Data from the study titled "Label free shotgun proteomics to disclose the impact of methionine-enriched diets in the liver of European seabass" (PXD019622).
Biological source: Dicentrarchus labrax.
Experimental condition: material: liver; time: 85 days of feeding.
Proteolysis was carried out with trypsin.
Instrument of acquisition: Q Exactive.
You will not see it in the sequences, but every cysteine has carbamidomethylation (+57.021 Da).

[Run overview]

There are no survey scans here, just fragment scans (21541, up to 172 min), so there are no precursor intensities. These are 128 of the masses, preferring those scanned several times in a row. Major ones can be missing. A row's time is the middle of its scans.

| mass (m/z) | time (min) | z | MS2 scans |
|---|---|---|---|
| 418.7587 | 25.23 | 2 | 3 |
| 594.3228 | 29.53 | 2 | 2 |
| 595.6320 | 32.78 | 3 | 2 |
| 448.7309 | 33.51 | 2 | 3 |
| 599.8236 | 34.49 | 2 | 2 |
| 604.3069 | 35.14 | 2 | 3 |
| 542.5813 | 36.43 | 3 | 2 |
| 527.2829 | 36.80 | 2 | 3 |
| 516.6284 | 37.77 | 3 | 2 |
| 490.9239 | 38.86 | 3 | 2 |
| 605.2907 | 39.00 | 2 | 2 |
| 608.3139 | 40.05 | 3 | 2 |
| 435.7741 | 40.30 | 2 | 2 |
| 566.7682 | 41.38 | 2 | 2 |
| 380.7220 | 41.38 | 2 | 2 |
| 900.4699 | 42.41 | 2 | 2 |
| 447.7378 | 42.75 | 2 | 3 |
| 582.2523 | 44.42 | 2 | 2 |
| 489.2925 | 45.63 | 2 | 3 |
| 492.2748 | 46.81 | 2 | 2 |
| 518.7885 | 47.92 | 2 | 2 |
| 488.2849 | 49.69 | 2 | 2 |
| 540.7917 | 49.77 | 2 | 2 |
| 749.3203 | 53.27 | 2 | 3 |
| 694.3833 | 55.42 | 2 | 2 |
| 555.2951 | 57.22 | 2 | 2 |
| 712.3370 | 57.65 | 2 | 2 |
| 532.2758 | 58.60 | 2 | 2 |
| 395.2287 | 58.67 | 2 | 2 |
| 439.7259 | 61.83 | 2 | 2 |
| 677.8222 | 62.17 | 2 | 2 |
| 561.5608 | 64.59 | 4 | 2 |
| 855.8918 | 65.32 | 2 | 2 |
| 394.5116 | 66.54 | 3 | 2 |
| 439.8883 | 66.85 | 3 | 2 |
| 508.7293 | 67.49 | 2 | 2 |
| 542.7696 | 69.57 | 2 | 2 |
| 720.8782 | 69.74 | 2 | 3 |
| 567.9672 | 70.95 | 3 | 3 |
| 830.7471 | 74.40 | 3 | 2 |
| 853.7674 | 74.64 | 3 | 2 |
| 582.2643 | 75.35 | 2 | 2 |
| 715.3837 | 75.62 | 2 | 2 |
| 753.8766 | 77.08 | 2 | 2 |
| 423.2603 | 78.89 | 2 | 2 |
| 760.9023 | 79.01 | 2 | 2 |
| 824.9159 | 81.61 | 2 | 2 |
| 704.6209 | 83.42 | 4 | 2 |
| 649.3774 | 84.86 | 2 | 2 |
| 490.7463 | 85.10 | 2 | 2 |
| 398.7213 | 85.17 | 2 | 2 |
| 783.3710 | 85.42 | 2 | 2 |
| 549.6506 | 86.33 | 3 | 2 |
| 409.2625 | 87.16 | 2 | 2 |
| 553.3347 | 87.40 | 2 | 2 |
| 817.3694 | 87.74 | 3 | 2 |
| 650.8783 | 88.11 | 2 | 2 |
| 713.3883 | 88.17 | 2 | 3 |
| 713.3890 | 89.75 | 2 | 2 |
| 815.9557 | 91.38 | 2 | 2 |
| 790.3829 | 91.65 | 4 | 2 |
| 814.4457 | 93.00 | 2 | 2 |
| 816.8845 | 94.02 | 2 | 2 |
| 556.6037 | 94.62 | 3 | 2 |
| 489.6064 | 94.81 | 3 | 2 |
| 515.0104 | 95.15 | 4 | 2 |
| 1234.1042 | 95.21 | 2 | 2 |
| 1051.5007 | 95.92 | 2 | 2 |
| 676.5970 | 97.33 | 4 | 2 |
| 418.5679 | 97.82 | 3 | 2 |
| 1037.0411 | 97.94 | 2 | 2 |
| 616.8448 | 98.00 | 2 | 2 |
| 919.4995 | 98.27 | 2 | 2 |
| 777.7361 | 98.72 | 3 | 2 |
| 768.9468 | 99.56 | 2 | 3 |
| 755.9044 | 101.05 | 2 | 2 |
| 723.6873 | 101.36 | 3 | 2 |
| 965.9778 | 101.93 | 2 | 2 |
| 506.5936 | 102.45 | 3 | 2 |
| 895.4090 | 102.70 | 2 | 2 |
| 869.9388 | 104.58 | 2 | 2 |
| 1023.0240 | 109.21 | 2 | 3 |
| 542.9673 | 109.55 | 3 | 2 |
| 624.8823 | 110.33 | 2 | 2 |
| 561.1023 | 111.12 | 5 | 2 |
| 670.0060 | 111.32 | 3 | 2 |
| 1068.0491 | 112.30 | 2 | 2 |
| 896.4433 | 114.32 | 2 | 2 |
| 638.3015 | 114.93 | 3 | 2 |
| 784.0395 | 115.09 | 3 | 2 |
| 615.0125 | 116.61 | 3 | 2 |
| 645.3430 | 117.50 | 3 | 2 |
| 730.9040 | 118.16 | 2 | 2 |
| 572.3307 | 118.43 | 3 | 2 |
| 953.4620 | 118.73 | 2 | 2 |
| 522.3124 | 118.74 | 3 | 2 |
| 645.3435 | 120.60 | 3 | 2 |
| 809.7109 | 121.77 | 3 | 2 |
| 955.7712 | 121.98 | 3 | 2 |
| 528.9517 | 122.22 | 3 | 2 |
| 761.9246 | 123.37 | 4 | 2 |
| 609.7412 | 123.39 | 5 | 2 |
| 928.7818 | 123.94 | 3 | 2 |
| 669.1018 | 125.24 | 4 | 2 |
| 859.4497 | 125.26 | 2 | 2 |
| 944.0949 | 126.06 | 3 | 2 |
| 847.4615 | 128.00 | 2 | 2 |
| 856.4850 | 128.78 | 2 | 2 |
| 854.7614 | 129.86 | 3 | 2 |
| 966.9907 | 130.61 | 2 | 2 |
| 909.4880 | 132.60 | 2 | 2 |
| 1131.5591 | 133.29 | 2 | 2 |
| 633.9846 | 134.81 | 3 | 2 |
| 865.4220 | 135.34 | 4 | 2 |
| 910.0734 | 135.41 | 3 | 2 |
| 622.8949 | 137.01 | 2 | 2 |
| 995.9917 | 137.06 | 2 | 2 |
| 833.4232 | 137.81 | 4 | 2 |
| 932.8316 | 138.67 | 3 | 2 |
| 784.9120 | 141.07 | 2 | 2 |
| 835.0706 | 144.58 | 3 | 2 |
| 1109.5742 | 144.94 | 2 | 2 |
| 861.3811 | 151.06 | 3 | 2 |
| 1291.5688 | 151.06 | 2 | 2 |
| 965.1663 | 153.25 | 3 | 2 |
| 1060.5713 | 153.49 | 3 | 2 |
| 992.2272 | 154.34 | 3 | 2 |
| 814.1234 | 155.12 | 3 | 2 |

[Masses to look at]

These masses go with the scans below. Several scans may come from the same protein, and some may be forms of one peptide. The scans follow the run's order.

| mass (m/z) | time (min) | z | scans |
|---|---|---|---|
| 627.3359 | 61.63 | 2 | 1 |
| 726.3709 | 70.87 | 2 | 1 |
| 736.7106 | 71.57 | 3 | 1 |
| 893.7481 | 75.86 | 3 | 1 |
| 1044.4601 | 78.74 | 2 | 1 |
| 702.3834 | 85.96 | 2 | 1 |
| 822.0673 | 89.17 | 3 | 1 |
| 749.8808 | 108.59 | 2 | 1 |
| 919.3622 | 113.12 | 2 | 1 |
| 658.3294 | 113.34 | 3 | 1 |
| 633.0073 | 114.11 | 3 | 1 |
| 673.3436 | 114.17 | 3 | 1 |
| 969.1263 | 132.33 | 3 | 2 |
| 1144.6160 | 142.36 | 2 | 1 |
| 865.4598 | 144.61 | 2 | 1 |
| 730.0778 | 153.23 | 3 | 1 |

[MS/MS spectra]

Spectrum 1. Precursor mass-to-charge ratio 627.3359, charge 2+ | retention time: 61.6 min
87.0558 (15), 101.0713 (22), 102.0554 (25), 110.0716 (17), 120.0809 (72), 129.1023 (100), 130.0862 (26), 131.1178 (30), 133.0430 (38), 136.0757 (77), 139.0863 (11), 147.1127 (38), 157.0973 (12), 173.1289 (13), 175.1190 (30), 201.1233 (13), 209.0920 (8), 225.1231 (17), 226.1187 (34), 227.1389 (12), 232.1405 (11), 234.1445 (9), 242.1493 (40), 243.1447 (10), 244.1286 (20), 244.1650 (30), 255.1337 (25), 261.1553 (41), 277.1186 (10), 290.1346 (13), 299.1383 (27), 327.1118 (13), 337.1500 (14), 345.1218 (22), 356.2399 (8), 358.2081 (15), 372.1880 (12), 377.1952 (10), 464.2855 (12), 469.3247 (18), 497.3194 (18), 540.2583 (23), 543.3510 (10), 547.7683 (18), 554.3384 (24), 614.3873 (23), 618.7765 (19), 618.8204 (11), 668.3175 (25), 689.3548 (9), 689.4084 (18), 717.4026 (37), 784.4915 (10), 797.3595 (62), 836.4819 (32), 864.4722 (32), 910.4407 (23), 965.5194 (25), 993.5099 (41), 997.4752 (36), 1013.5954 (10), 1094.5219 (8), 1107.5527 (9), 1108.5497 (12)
Potential peptides:
#1 RNIIGYFENK, probability 99%
Ions assigned:
m/z 129.10: y1-H2O
m/z 136.08: Y immonium
m/z 120.08: F immonium
m/z 261.16: y2
m/z 993.51: b8
m/z 147.11: y1
m/z 717.40: b6
m/z 836.48: a7
m/z 864.47: b7
m/z 130.09: y1-NH3
m/z 102.06: E immonium
m/z 965.52: a8
m/z 554.34: b5
m/z 244.13: y2-NH3
m/z 497.32: b4
m/z 469.32: a4
m/z 689.41: a6
m/z 87.06: N immonium
m/z 372.19: y3-H2O
m/z 1108.55: b9 isotope
m/z 618.82: precursor-NH3(2+)
m/z 243.14: y2-H2O
m/z 1107.55: b9
m/z 356.24: a3
Probably co-isolated: LQQTAVAVSLPK [z=2] - b2 242.15, y2 244.17, y5 543.35, y6 614.39, y8 784.49, y10 1013.60

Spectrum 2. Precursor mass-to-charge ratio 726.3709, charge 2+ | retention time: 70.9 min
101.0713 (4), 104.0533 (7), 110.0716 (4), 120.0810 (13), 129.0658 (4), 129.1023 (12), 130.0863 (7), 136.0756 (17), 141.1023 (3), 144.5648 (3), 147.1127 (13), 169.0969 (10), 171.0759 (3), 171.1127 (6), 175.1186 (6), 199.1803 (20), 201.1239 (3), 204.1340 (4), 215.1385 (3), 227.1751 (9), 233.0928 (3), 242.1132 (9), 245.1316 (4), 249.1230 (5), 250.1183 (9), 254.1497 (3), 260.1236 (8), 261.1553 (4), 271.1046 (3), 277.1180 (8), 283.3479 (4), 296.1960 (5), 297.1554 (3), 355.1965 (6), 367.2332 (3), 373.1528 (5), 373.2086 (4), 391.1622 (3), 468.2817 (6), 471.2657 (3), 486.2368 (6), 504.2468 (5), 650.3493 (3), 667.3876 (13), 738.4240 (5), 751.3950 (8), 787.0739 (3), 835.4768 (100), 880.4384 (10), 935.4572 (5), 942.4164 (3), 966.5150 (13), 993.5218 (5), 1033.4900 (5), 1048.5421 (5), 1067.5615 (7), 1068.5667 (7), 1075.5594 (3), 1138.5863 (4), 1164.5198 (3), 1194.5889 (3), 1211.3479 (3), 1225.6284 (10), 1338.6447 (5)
Potential peptides:
#1 IGSGGSLETNEFIK, probability 99%
Ions assigned:
m/z 147.11: y1
m/z 120.08: F immonium
m/z 129.10: y1-H2O
m/z 880.44: y7
m/z 751.40: y6
m/z 130.09: y1-NH3
m/z 171.11: b2
m/z 993.52: y8
m/z 1338.64: y13
m/z 650.35: y5
m/z 297.16: b4-H2O
m/z 1194.59: y11

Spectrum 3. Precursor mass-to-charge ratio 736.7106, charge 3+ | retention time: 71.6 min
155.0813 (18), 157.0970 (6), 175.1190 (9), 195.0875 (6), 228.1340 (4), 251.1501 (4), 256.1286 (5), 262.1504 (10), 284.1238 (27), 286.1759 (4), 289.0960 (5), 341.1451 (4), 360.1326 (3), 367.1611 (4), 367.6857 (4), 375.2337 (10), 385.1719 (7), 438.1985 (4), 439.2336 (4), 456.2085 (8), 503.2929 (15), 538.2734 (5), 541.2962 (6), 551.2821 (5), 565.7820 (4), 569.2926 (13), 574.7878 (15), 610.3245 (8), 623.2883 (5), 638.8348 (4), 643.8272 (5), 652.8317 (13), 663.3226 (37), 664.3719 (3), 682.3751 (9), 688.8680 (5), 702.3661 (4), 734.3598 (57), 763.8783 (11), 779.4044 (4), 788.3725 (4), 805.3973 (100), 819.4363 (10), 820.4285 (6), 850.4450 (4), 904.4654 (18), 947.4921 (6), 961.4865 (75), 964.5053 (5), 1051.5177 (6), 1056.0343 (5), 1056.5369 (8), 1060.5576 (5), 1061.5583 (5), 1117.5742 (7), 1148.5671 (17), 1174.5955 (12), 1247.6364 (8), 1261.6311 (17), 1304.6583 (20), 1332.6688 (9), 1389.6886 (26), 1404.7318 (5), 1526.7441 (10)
Potential peptides:
#1 PGETALIHGASGGVGVAACQLSR, probability 99%
Ions assigned:
m/z 805.40: y7
m/z 961.49: y9
m/z 734.36: y6
m/z 663.32: y5
m/z 284.12: b3
m/z 1389.69: y15
m/z 1304.66: b15
m/z 904.47: y8
m/z 155.08: b2
m/z 1148.57: b13
m/z 1261.63: y13
m/z 503.29: y4
m/z 574.79: b13(2+)
m/z 569.29: b6
m/z 652.83: b15(2+)
m/z 1174.60: y12
m/z 763.88: y16(2+)
m/z 375.23: y3
m/z 819.44: b8
m/z 262.15: y2
m/z 1526.74: y16
m/z 682.38: b7
m/z 175.12: y1
m/z 1332.67: y14
m/z 1247.64: b14
m/z 1056.54: y22(2+) isotope
m/z 456.21: b5
m/z 385.17: b4
m/z 1117.57: y11
m/z 157.10: int. GV
m/z 195.09: int. HG
m/z 947.49: b10
m/z 541.30: a6
m/z 1061.56: y10 isotope
m/z 551.28: b6-H2O
m/z 256.13: a3
m/z 1060.56: y10
m/z 1056.03: y22(2+)
m/z 643.83: b15-H2O(2+)
m/z 289.10: int. CQ
m/z 228.13: int. GVA
m/z 438.20: b5-H2O
m/z 286.18: int. TAL
m/z 367.16: b4-H2O
m/z 702.37: b16(2+)
m/z 251.15: int. IH
m/z 788.37: y7-NH3
m/z 367.69: y6(2+)
m/z 565.78: b13-H2O(2+)
m/z 664.37: b7-H2O
m/z 360.13: int. ACQ

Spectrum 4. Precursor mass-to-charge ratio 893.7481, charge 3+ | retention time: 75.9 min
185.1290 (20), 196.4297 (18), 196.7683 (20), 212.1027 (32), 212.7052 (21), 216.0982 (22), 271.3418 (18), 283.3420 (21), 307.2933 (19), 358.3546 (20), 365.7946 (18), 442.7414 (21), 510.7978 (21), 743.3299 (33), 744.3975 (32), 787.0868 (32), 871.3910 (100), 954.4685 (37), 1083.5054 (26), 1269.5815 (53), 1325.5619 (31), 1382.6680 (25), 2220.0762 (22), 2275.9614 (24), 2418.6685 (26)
Potential peptides:
#1 SSSSHSGLQPNSQIGEEMSQNSFIK, probability 90%
Ions assigned:
m/z 871.39: b9
m/z 1269.58: y11
m/z 954.47: y8
m/z 743.33: b8
m/z 1083.51: y9
m/z 1382.67: y12

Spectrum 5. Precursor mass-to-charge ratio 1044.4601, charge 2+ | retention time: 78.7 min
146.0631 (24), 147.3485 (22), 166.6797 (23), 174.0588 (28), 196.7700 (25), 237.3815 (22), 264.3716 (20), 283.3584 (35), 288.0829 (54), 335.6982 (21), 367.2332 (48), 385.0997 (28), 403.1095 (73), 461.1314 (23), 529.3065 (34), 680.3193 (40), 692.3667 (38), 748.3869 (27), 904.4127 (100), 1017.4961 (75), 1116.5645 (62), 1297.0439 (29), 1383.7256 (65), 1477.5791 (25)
Potential peptides:
#1 [+42.0106]-MDDGDEPGLVLSHNTSSGSK, probability 90%
Ions assigned:
m/z 904.41: y9
m/z 1017.50: y10
m/z 403.11: int. DDGD
m/z 1383.73: y14
m/z 1116.56: y11
m/z 288.08: int. DDG
m/z 367.23: int. PGLV
m/z 680.32: y7
m/z 692.37: y14(2+)
m/z 174.06: b1
m/z 146.06: a1
m/z 461.13: b4

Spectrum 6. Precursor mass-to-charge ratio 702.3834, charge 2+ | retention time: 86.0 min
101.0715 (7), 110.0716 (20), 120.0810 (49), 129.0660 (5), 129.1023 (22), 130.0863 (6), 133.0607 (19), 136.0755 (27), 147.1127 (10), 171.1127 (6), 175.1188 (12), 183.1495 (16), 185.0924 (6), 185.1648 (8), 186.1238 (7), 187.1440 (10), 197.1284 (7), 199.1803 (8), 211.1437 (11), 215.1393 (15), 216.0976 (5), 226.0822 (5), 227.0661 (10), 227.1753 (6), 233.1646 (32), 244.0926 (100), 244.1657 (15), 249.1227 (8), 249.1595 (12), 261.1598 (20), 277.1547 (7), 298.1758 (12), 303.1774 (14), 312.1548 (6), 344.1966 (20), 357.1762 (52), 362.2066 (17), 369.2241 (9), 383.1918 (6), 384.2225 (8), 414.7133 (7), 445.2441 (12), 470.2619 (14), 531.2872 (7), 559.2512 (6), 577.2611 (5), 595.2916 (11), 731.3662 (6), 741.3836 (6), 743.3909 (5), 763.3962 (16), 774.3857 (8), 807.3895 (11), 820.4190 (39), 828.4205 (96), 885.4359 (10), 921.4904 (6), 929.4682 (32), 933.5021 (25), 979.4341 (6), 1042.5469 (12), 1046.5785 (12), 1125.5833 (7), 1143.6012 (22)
Potential peptides:
#1 IFTLTPAEVEQR, probability 99%
Ions assigned:
m/z 828.42: y7
m/z 357.18: int. VEQ
m/z 120.08: F immonium
m/z 929.47: y8
m/z 233.16: a2
m/z 1143.60: y10
m/z 261.16: b2
m/z 344.20: b3-H2O
m/z 362.21: b3
m/z 303.18: y2
m/z 175.12: y1
m/z 1042.55: y9
m/z 531.29: y4
m/z 101.07: Q immonium
m/z 1125.58: y10-H2O
m/z 414.71: y7(2+)
m/z 731.37: y6

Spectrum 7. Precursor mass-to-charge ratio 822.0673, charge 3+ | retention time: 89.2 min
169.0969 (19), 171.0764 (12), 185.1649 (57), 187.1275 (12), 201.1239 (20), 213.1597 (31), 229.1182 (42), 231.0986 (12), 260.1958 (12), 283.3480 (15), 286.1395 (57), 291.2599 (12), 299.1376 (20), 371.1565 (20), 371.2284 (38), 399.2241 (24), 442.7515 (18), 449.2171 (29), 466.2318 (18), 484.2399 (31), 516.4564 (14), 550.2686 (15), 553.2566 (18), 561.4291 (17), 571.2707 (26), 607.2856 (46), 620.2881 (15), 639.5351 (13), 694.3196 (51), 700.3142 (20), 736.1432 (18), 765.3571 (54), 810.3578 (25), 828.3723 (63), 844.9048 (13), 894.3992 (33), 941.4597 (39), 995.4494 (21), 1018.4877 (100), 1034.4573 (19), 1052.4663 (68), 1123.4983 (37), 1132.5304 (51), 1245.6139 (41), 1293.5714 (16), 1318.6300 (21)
Potential peptides:
#1 VIPASDLSEQISTAGTEASGTGNMK, probability 90%
Ions assigned:
m/z 1052.47: y11
m/z 185.16: a2
m/z 765.36: y8
m/z 694.32: y7
m/z 607.29: y6
m/z 941.46: y19(2+)
m/z 1123.50: y12
m/z 894.40: y9
m/z 213.16: b2
m/z 484.24: int. PASDL
m/z 449.22: y4
m/z 571.27: int. PASDLS
m/z 995.45: y10
m/z 371.16: int. PASD
m/z 1034.46: y11-H2O
m/z 553.26: y12-H2O(2+)
m/z 1293.57: y14-H2O
m/z 550.27: y5
Probably co-isolated: VEGIINPTNAEMDLK [z=2] - b2 229.12, y2 260.20, b3 286.14, b4 399.22, y9 1018.49, y10 1132.53, y11 1245.61

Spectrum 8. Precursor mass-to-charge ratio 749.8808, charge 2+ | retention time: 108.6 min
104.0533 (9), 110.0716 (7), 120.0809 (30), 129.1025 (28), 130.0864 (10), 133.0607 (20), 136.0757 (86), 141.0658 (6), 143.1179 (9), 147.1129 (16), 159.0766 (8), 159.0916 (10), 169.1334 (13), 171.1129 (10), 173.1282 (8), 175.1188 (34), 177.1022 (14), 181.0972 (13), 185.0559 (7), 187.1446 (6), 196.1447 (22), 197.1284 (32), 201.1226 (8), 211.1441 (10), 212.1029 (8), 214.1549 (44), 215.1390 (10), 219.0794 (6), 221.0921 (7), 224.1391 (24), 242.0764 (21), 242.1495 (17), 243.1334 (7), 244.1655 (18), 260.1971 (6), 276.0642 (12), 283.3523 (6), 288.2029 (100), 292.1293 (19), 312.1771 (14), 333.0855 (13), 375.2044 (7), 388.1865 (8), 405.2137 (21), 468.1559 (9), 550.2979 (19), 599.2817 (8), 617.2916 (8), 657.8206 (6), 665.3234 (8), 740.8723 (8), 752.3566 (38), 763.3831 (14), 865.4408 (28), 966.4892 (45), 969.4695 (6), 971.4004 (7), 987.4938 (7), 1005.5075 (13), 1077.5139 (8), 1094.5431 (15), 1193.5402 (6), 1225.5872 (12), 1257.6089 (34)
Potential peptides:
#1 QLYQTLSDFDIR, probability 99%
Ions assigned:
m/z 288.20: y2
m/z 136.08: Y immonium
m/z 966.49: y8
m/z 214.15: a2
m/z 752.36: y6
m/z 175.12: y1
m/z 1257.61: y10
m/z 197.13: int. TL-H2O
m/z 120.08: F immonium
m/z 865.44: y7
m/z 224.14: b2-H2O
m/z 405.21: b3
m/z 550.30: y4
m/z 292.13: int. YQ
m/z 242.15: b2
m/z 1094.54: y9
m/z 215.14: int. TL
m/z 201.12: int. LS
m/z 388.19: b3-NH3
m/z 665.32: y5
m/z 740.87: precursor-H2O(2+)
m/z 1077.51: y9-NH3
m/z 173.13: int. LS-CO
m/z 617.29: b5-NH3
m/z 187.14: int. TL-CO
m/z 1193.54: b10-H2O
Probably co-isolated: DCGYEISMGLMPK [z=2] - y1 147.11, y2 244.17, b2 276.06, b3 333.09, y3 375.20, y7 763.38, y9 1005.51, y11 1225.59

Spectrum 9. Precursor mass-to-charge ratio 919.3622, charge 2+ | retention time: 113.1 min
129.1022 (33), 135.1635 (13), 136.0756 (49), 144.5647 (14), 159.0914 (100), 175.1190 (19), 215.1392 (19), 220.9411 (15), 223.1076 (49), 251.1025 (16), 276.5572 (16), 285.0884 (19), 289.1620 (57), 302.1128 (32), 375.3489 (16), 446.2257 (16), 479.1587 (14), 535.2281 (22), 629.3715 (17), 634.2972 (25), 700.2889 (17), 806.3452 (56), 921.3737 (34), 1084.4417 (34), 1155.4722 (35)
Potential peptides:
#1 SYWDMAYDGDVMDNR, probability 99%
Ions assigned:
m/z 159.09: W immonium
m/z 289.16: y2
m/z 806.35: y7
m/z 223.11: a2
m/z 136.08: Y immonium
m/z 1155.47: y10
m/z 1084.44: y9
m/z 921.37: y8
m/z 302.11: int. WD
m/z 634.30: y5
m/z 535.23: y4
m/z 175.12: y1
m/z 251.10: b2

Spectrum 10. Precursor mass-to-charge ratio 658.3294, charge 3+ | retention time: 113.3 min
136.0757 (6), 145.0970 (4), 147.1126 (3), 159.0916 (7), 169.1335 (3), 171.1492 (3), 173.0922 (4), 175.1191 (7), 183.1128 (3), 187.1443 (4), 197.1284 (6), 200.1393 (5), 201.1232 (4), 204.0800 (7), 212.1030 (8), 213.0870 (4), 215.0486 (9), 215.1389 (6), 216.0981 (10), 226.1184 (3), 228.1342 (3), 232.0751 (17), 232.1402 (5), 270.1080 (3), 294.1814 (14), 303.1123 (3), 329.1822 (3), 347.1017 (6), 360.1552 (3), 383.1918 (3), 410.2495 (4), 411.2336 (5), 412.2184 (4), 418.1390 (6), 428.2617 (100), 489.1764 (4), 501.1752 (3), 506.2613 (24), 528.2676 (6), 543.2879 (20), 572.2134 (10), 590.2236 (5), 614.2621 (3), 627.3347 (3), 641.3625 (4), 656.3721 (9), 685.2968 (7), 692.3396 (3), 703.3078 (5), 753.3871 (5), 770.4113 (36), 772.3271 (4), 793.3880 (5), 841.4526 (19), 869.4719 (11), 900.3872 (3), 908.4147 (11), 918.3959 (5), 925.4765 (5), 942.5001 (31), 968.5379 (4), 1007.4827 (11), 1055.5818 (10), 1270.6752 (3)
Potential peptides:
#1 ACADATLSQITANIDPVGR, probability 99%
Ions assigned:
m/z 428.26: y4
m/z 770.41: y7
m/z 942.50: y9
m/z 543.29: y5
m/z 841.45: y8
m/z 232.08: b2
m/z 216.10: int. SQ
m/z 1055.58: y10
m/z 572.21: b6-H2O
m/z 656.37: y6
m/z 175.12: y1
m/z 685.30: b7-H2O
m/z 204.08: a2
m/z 418.14: b4
m/z 197.13: int. PV
m/z 347.10: int. CAD
m/z 215.14: int. TL
m/z 590.22: b6
m/z 703.31: b7
m/z 411.23: y4-NH3
m/z 232.14: y2
m/z 918.40: b9
m/z 200.14: int. NI-CO
m/z 753.39: y7-NH3
m/z 925.48: y9-NH3
m/z 213.09: int. DP
m/z 173.09: int. AT
m/z 145.10: int. AT-CO
m/z 410.25: y4-H2O
m/z 489.18: b5
m/z 187.14: int. TL-CO
m/z 201.12: int. LS
m/z 772.33: b8-H2O
m/z 183.11: int. LS-H2O
m/z 169.13: int. PV-CO
m/z 228.13: int. NI
m/z 1270.68: y12
m/z 303.11: b3
m/z 900.39: b9-H2O
m/z 329.18: int. LSQ

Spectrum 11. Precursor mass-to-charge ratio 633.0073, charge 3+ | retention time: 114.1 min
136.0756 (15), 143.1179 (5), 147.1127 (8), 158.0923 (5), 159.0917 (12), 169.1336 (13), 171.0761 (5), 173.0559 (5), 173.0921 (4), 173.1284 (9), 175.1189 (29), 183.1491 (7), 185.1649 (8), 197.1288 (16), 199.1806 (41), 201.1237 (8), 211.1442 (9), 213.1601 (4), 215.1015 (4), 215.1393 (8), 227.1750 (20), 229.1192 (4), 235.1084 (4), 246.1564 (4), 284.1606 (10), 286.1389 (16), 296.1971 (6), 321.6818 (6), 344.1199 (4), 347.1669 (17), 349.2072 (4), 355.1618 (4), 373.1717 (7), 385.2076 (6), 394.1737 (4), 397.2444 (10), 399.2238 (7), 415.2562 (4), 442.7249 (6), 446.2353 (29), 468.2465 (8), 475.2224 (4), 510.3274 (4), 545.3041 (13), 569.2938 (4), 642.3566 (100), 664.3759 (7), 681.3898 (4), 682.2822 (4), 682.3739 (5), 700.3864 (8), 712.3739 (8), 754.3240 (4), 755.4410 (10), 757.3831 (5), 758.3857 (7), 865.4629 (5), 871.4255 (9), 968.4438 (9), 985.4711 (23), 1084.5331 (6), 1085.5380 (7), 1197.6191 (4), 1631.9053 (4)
Potential peptides:
#1 LITSIGDIVNNDPVVGDR, probability 99%
Ions assigned:
m/z 642.36: y6
m/z 199.18: a2
m/z 446.24: y4
m/z 175.12: y1
m/z 985.47: y9
m/z 227.18: b2
m/z 347.17: y3
m/z 286.14: int. IGD
m/z 197.13: int. PV
m/z 169.13: int. PV-CO
m/z 545.30: y5
m/z 397.24: b4-H2O
m/z 968.44: y9-NH3
m/z 871.43: y8
m/z 173.13: int. SI-CO
m/z 700.39: b7
m/z 201.12: int. SI
m/z 185.16: int. IV-CO
m/z 468.25: int. PVVGD
m/z 215.14: int. IT
m/z 373.17: int. SIGD
m/z 399.22: int. IGDI
m/z 1085.54: y10 isotope
m/z 321.68: y6(2+)
m/z 385.21: int. GDIV
m/z 1084.53: y10
m/z 296.20: int. PVV
m/z 757.38: y7
m/z 158.09: y1-NH3
m/z 173.06: int. GD
m/z 682.37: b7-H2O
m/z 1197.62: y11
m/z 510.33: b5-H2O
m/z 415.26: b4
m/z 213.16: int. IV
m/z 229.12: int. DI
m/z 344.12: int. NND

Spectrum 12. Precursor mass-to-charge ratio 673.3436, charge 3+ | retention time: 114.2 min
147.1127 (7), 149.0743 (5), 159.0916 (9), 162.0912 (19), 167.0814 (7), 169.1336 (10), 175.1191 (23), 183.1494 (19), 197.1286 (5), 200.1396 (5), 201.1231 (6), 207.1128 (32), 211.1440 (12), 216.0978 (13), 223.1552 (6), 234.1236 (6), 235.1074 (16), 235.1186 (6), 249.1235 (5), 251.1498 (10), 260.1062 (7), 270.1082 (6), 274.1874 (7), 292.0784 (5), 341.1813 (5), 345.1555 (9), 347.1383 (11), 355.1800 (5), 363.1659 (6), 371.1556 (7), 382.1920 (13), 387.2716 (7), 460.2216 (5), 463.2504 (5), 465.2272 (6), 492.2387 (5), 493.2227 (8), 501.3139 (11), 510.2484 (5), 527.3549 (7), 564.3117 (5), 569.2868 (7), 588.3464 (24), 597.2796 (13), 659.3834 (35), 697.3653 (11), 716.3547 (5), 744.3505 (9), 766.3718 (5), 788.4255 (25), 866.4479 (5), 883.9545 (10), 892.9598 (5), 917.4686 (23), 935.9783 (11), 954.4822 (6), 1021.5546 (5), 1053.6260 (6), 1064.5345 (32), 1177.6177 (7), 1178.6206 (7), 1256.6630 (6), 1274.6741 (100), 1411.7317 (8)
Potential peptides:
#1 FSQMLHPIFEEASNIVR, probability 99%
Ions assigned:
m/z 1274.67: y11
m/z 659.38: y6
m/z 207.11: a2
m/z 1064.53: y9
m/z 788.43: y7
m/z 588.35: y5
m/z 917.47: y8
m/z 175.12: y1
m/z 183.15: int. PI-CO
m/z 235.11: b2
m/z 382.19: int. MLH
m/z 216.10: int. SQ
m/z 211.14: int. PI
m/z 347.14: int. SQM
m/z 501.31: y4
m/z 935.98: y16(2+)
m/z 697.37: y12-H2O(2+)
m/z 251.15: int. LH
m/z 883.95: y15-NH3(2+)
m/z 345.16: b3-H2O
m/z 744.35: b6
m/z 1411.73: y12
m/z 387.27: y3
m/z 1178.62: y10 isotope
m/z 1177.62: y10
m/z 274.19: y2
m/z 260.11: int. QM
m/z 954.48: b8
m/z 1256.66: y11-H2O
m/z 235.12: int. HP
m/z 363.17: b3
m/z 223.16: int. LH-CO
m/z 716.35: a6
m/z 460.22: int. SQML
m/z 510.25: int. QMLH

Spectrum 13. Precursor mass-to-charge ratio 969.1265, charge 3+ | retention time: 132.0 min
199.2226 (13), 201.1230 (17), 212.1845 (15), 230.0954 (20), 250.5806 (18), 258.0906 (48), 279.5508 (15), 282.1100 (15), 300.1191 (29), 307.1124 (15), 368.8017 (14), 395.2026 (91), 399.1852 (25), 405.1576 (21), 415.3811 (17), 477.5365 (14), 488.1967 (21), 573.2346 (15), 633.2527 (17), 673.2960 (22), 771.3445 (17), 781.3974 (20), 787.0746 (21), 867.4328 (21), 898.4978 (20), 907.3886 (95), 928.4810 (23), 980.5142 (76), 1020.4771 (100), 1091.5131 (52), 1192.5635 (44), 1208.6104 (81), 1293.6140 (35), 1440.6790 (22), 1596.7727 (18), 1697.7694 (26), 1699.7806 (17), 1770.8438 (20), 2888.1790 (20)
Potential peptides: no reliable match

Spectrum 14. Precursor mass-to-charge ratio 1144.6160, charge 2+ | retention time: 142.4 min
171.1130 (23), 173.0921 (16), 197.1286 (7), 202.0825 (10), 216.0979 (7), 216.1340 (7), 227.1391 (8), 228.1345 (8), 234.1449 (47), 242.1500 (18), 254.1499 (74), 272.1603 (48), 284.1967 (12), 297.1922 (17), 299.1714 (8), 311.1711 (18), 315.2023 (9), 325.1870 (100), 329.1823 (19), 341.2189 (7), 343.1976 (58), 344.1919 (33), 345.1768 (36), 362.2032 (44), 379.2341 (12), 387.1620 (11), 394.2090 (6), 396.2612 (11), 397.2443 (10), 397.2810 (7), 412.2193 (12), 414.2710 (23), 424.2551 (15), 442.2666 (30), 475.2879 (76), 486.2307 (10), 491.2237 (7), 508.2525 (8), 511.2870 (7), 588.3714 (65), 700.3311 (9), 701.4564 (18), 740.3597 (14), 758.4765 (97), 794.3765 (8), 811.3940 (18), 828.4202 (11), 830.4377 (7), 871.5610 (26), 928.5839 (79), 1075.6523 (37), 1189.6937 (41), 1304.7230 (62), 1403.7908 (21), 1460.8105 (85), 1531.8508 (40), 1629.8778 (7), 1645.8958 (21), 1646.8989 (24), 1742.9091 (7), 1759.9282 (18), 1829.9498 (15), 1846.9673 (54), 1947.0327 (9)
Potential peptides:
#1 GLTAVSNNAGVDNFGLGLLLQSK, probability 99%
Ions assigned:
m/z 325.19: b4-H2O
m/z 758.48: y7
m/z 1460.81: y14
m/z 928.58: y9
m/z 475.29: y4
m/z 254.15: b3-H2O
m/z 588.37: y5
m/z 1304.72: y12
m/z 343.20: b4
m/z 1846.97: y18
m/z 272.16: b3
m/z 234.14: y2
m/z 362.20: y3
m/z 1189.69: y11
m/z 1531.85: y15
m/z 1075.65: y10
m/z 345.18: y3-NH3
m/z 344.19: y3-H2O
m/z 442.27: b5
m/z 871.56: y8
m/z 1646.90: y16 isotope
m/z 171.11: b2
m/z 414.27: a5
m/z 1403.79: y13
m/z 1645.90: y16
m/z 329.18: int. LQS
m/z 811.39: b9-NH3
m/z 701.46: y6
m/z 1759.93: y17
m/z 311.17: int. LQS-H2O
m/z 242.15: int. LQ
m/z 173.09: int. TA
m/z 424.26: b5-H2O
m/z 1829.95: y18-NH3
m/z 740.36: b8-NH3
m/z 284.20: int. LGL
m/z 387.16: int. SNNA
m/z 828.42: b9
m/z 202.08: int. SN
m/z 315.20: a4
m/z 228.13: int. AGV
m/z 511.29: b6-H2O
m/z 216.13: y2-H2O
m/z 397.28: int. LGLL
m/z 216.10: int. QS
m/z 1742.91: y17-NH3
m/z 341.22: int. GLGL

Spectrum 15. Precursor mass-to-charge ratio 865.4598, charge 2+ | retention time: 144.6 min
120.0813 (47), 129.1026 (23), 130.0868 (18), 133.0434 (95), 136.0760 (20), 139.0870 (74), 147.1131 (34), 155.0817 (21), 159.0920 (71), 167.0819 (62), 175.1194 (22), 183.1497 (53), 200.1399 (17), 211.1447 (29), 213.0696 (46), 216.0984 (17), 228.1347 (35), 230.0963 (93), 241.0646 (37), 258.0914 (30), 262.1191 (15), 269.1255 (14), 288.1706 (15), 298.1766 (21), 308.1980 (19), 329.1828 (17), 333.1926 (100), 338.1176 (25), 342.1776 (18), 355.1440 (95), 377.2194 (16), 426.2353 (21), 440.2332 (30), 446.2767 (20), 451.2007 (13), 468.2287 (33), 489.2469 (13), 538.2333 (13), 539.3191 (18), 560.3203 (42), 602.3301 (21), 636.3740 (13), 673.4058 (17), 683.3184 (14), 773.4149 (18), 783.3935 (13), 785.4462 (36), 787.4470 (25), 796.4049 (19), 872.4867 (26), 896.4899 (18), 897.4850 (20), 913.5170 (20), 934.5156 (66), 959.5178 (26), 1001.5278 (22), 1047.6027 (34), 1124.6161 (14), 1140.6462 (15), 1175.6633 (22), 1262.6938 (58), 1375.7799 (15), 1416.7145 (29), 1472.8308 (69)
Potential peptides:
#1 CPPLSQIFNINIWK, probability 99%
Ions assigned:
m/z 333.19: y2
m/z 133.04: a1
m/z 355.14: b3
m/z 230.10: a2
m/z 159.09: W immonium
m/z 1472.83: y12
m/z 934.52: y7
m/z 1262.69: y10
m/z 183.15: int. PL-CO
m/z 120.08: F immonium
m/z 560.32: y4
m/z 785.45: y13(2+)
m/z 228.13: int. NI
m/z 147.11: y1
m/z 1047.60: y8
m/z 468.23: b4
m/z 258.09: b2
m/z 440.23: a4
m/z 211.14: int. PL
m/z 787.45: y6
m/z 129.10: y1-H2O
m/z 1175.66: y9
m/z 426.24: int. PLSQ
m/z 298.18: int. PLS
m/z 446.28: y3
m/z 796.40: b7
m/z 308.20: int. PPL
m/z 539.32: int. PLSQI
m/z 130.09: y1-NH3
m/z 342.18: int. NIN
m/z 200.14: int. NI-CO
m/z 673.41: y5
m/z 216.10: int. SQ
m/z 329.18: int. LSQ
m/z 1375.78: y11
m/z 262.12: int. FN
m/z 683.32: b6
m/z 636.37: int. PPLSQI
m/z 489.25: int. FNIN

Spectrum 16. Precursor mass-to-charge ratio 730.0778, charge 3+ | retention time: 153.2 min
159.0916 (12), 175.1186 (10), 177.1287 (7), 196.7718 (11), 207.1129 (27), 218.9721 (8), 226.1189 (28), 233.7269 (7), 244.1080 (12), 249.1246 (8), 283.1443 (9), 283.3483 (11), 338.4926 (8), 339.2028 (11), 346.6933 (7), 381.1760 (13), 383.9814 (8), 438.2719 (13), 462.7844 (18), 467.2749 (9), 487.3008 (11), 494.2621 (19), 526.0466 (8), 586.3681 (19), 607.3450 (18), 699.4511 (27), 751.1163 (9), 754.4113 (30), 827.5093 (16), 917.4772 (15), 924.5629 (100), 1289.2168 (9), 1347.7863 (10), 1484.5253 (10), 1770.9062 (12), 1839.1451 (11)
Potential peptides:
#1 SFPPDAILFYIPQIVQALR, probability 90%
Ions assigned:
m/z 924.56: y8
m/z 226.12: int. PQ
m/z 699.45: y6
m/z 207.11: a2
m/z 494.26: int. PPDAI
m/z 586.37: y5
m/z 607.35: int. PPDAIL
m/z 462.78: y8(2+)
m/z 827.51: y7
m/z 438.27: int. PQIV
m/z 381.18: int. PPDA
m/z 487.30: y4
m/z 339.20: int. IPQ
m/z 175.12: y1
m/z 1347.79: y11

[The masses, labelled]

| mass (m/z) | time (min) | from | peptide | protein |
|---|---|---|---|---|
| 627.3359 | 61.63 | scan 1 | RNIIGYFENK | erp44 |
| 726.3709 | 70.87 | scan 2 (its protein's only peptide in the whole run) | IGSGGSLETNEFIK | fam234a (rests on one peptide) |
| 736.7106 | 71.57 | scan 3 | PGETALIHGASGGVGVAACQLSR | cryz |
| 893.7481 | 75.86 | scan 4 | SSSSHSGLQPNSQIGEEMSQNSFIK | acin1b |
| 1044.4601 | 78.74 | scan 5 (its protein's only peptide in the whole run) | [+42.0106]-MDDGDEPGLVLSHNTSSGSK | rnf7 (rests on one peptide) |
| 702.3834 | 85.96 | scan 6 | IFTLTPAEVEQR | snx17 |
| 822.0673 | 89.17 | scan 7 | VIPASDLSEQISTAGTEASGTGNMK | sf1 |
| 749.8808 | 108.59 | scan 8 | QLYQTLSDFDIR | non-specific serine/threonine protein kinase (A0A8P4GED5) |
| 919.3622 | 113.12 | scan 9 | SYWDMAYDGDVMDNR | snx17 |
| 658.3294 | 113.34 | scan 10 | ACADATLSQITANIDPVGR | gnb1b |
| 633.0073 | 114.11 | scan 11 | LITSIGDIVNNDPVVGDR | sf1 |
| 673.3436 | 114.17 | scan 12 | FSQMLHPIFEEASNIVR | erp44 |
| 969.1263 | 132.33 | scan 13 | unknown | - |
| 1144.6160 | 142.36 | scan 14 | GLTAVSNNAGVDNFGLGLLLQSK | oxct1a |
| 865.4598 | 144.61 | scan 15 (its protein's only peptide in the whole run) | CPPLSQIFNINIWK | slc16a10 (rests on one peptide) |
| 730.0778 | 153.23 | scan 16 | SFPPDAILFYIPQIVQALR | pi4kab |

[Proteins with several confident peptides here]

- Scans 1 and 12: 2 peptides of Endoplasmic reticulum protein 44 (erp44, A0A8P4G6L3). These scans cover residues 61-77 and 162-171 of its 410 residues.
- Scans 6 and 9: 2 peptides of Sorting nexin-17 (snx17, A0A8C4EUJ5). These scans cover residues 63-74 and 203-217 of its 472 residues.
- Scans 7 and 11: 2 peptides of Alpha-1,4 glucan phosphorylase (sf1, A0A8C4HS23). These scans cover residues 1024-1041 and 1058-1082 of its 1243 residues.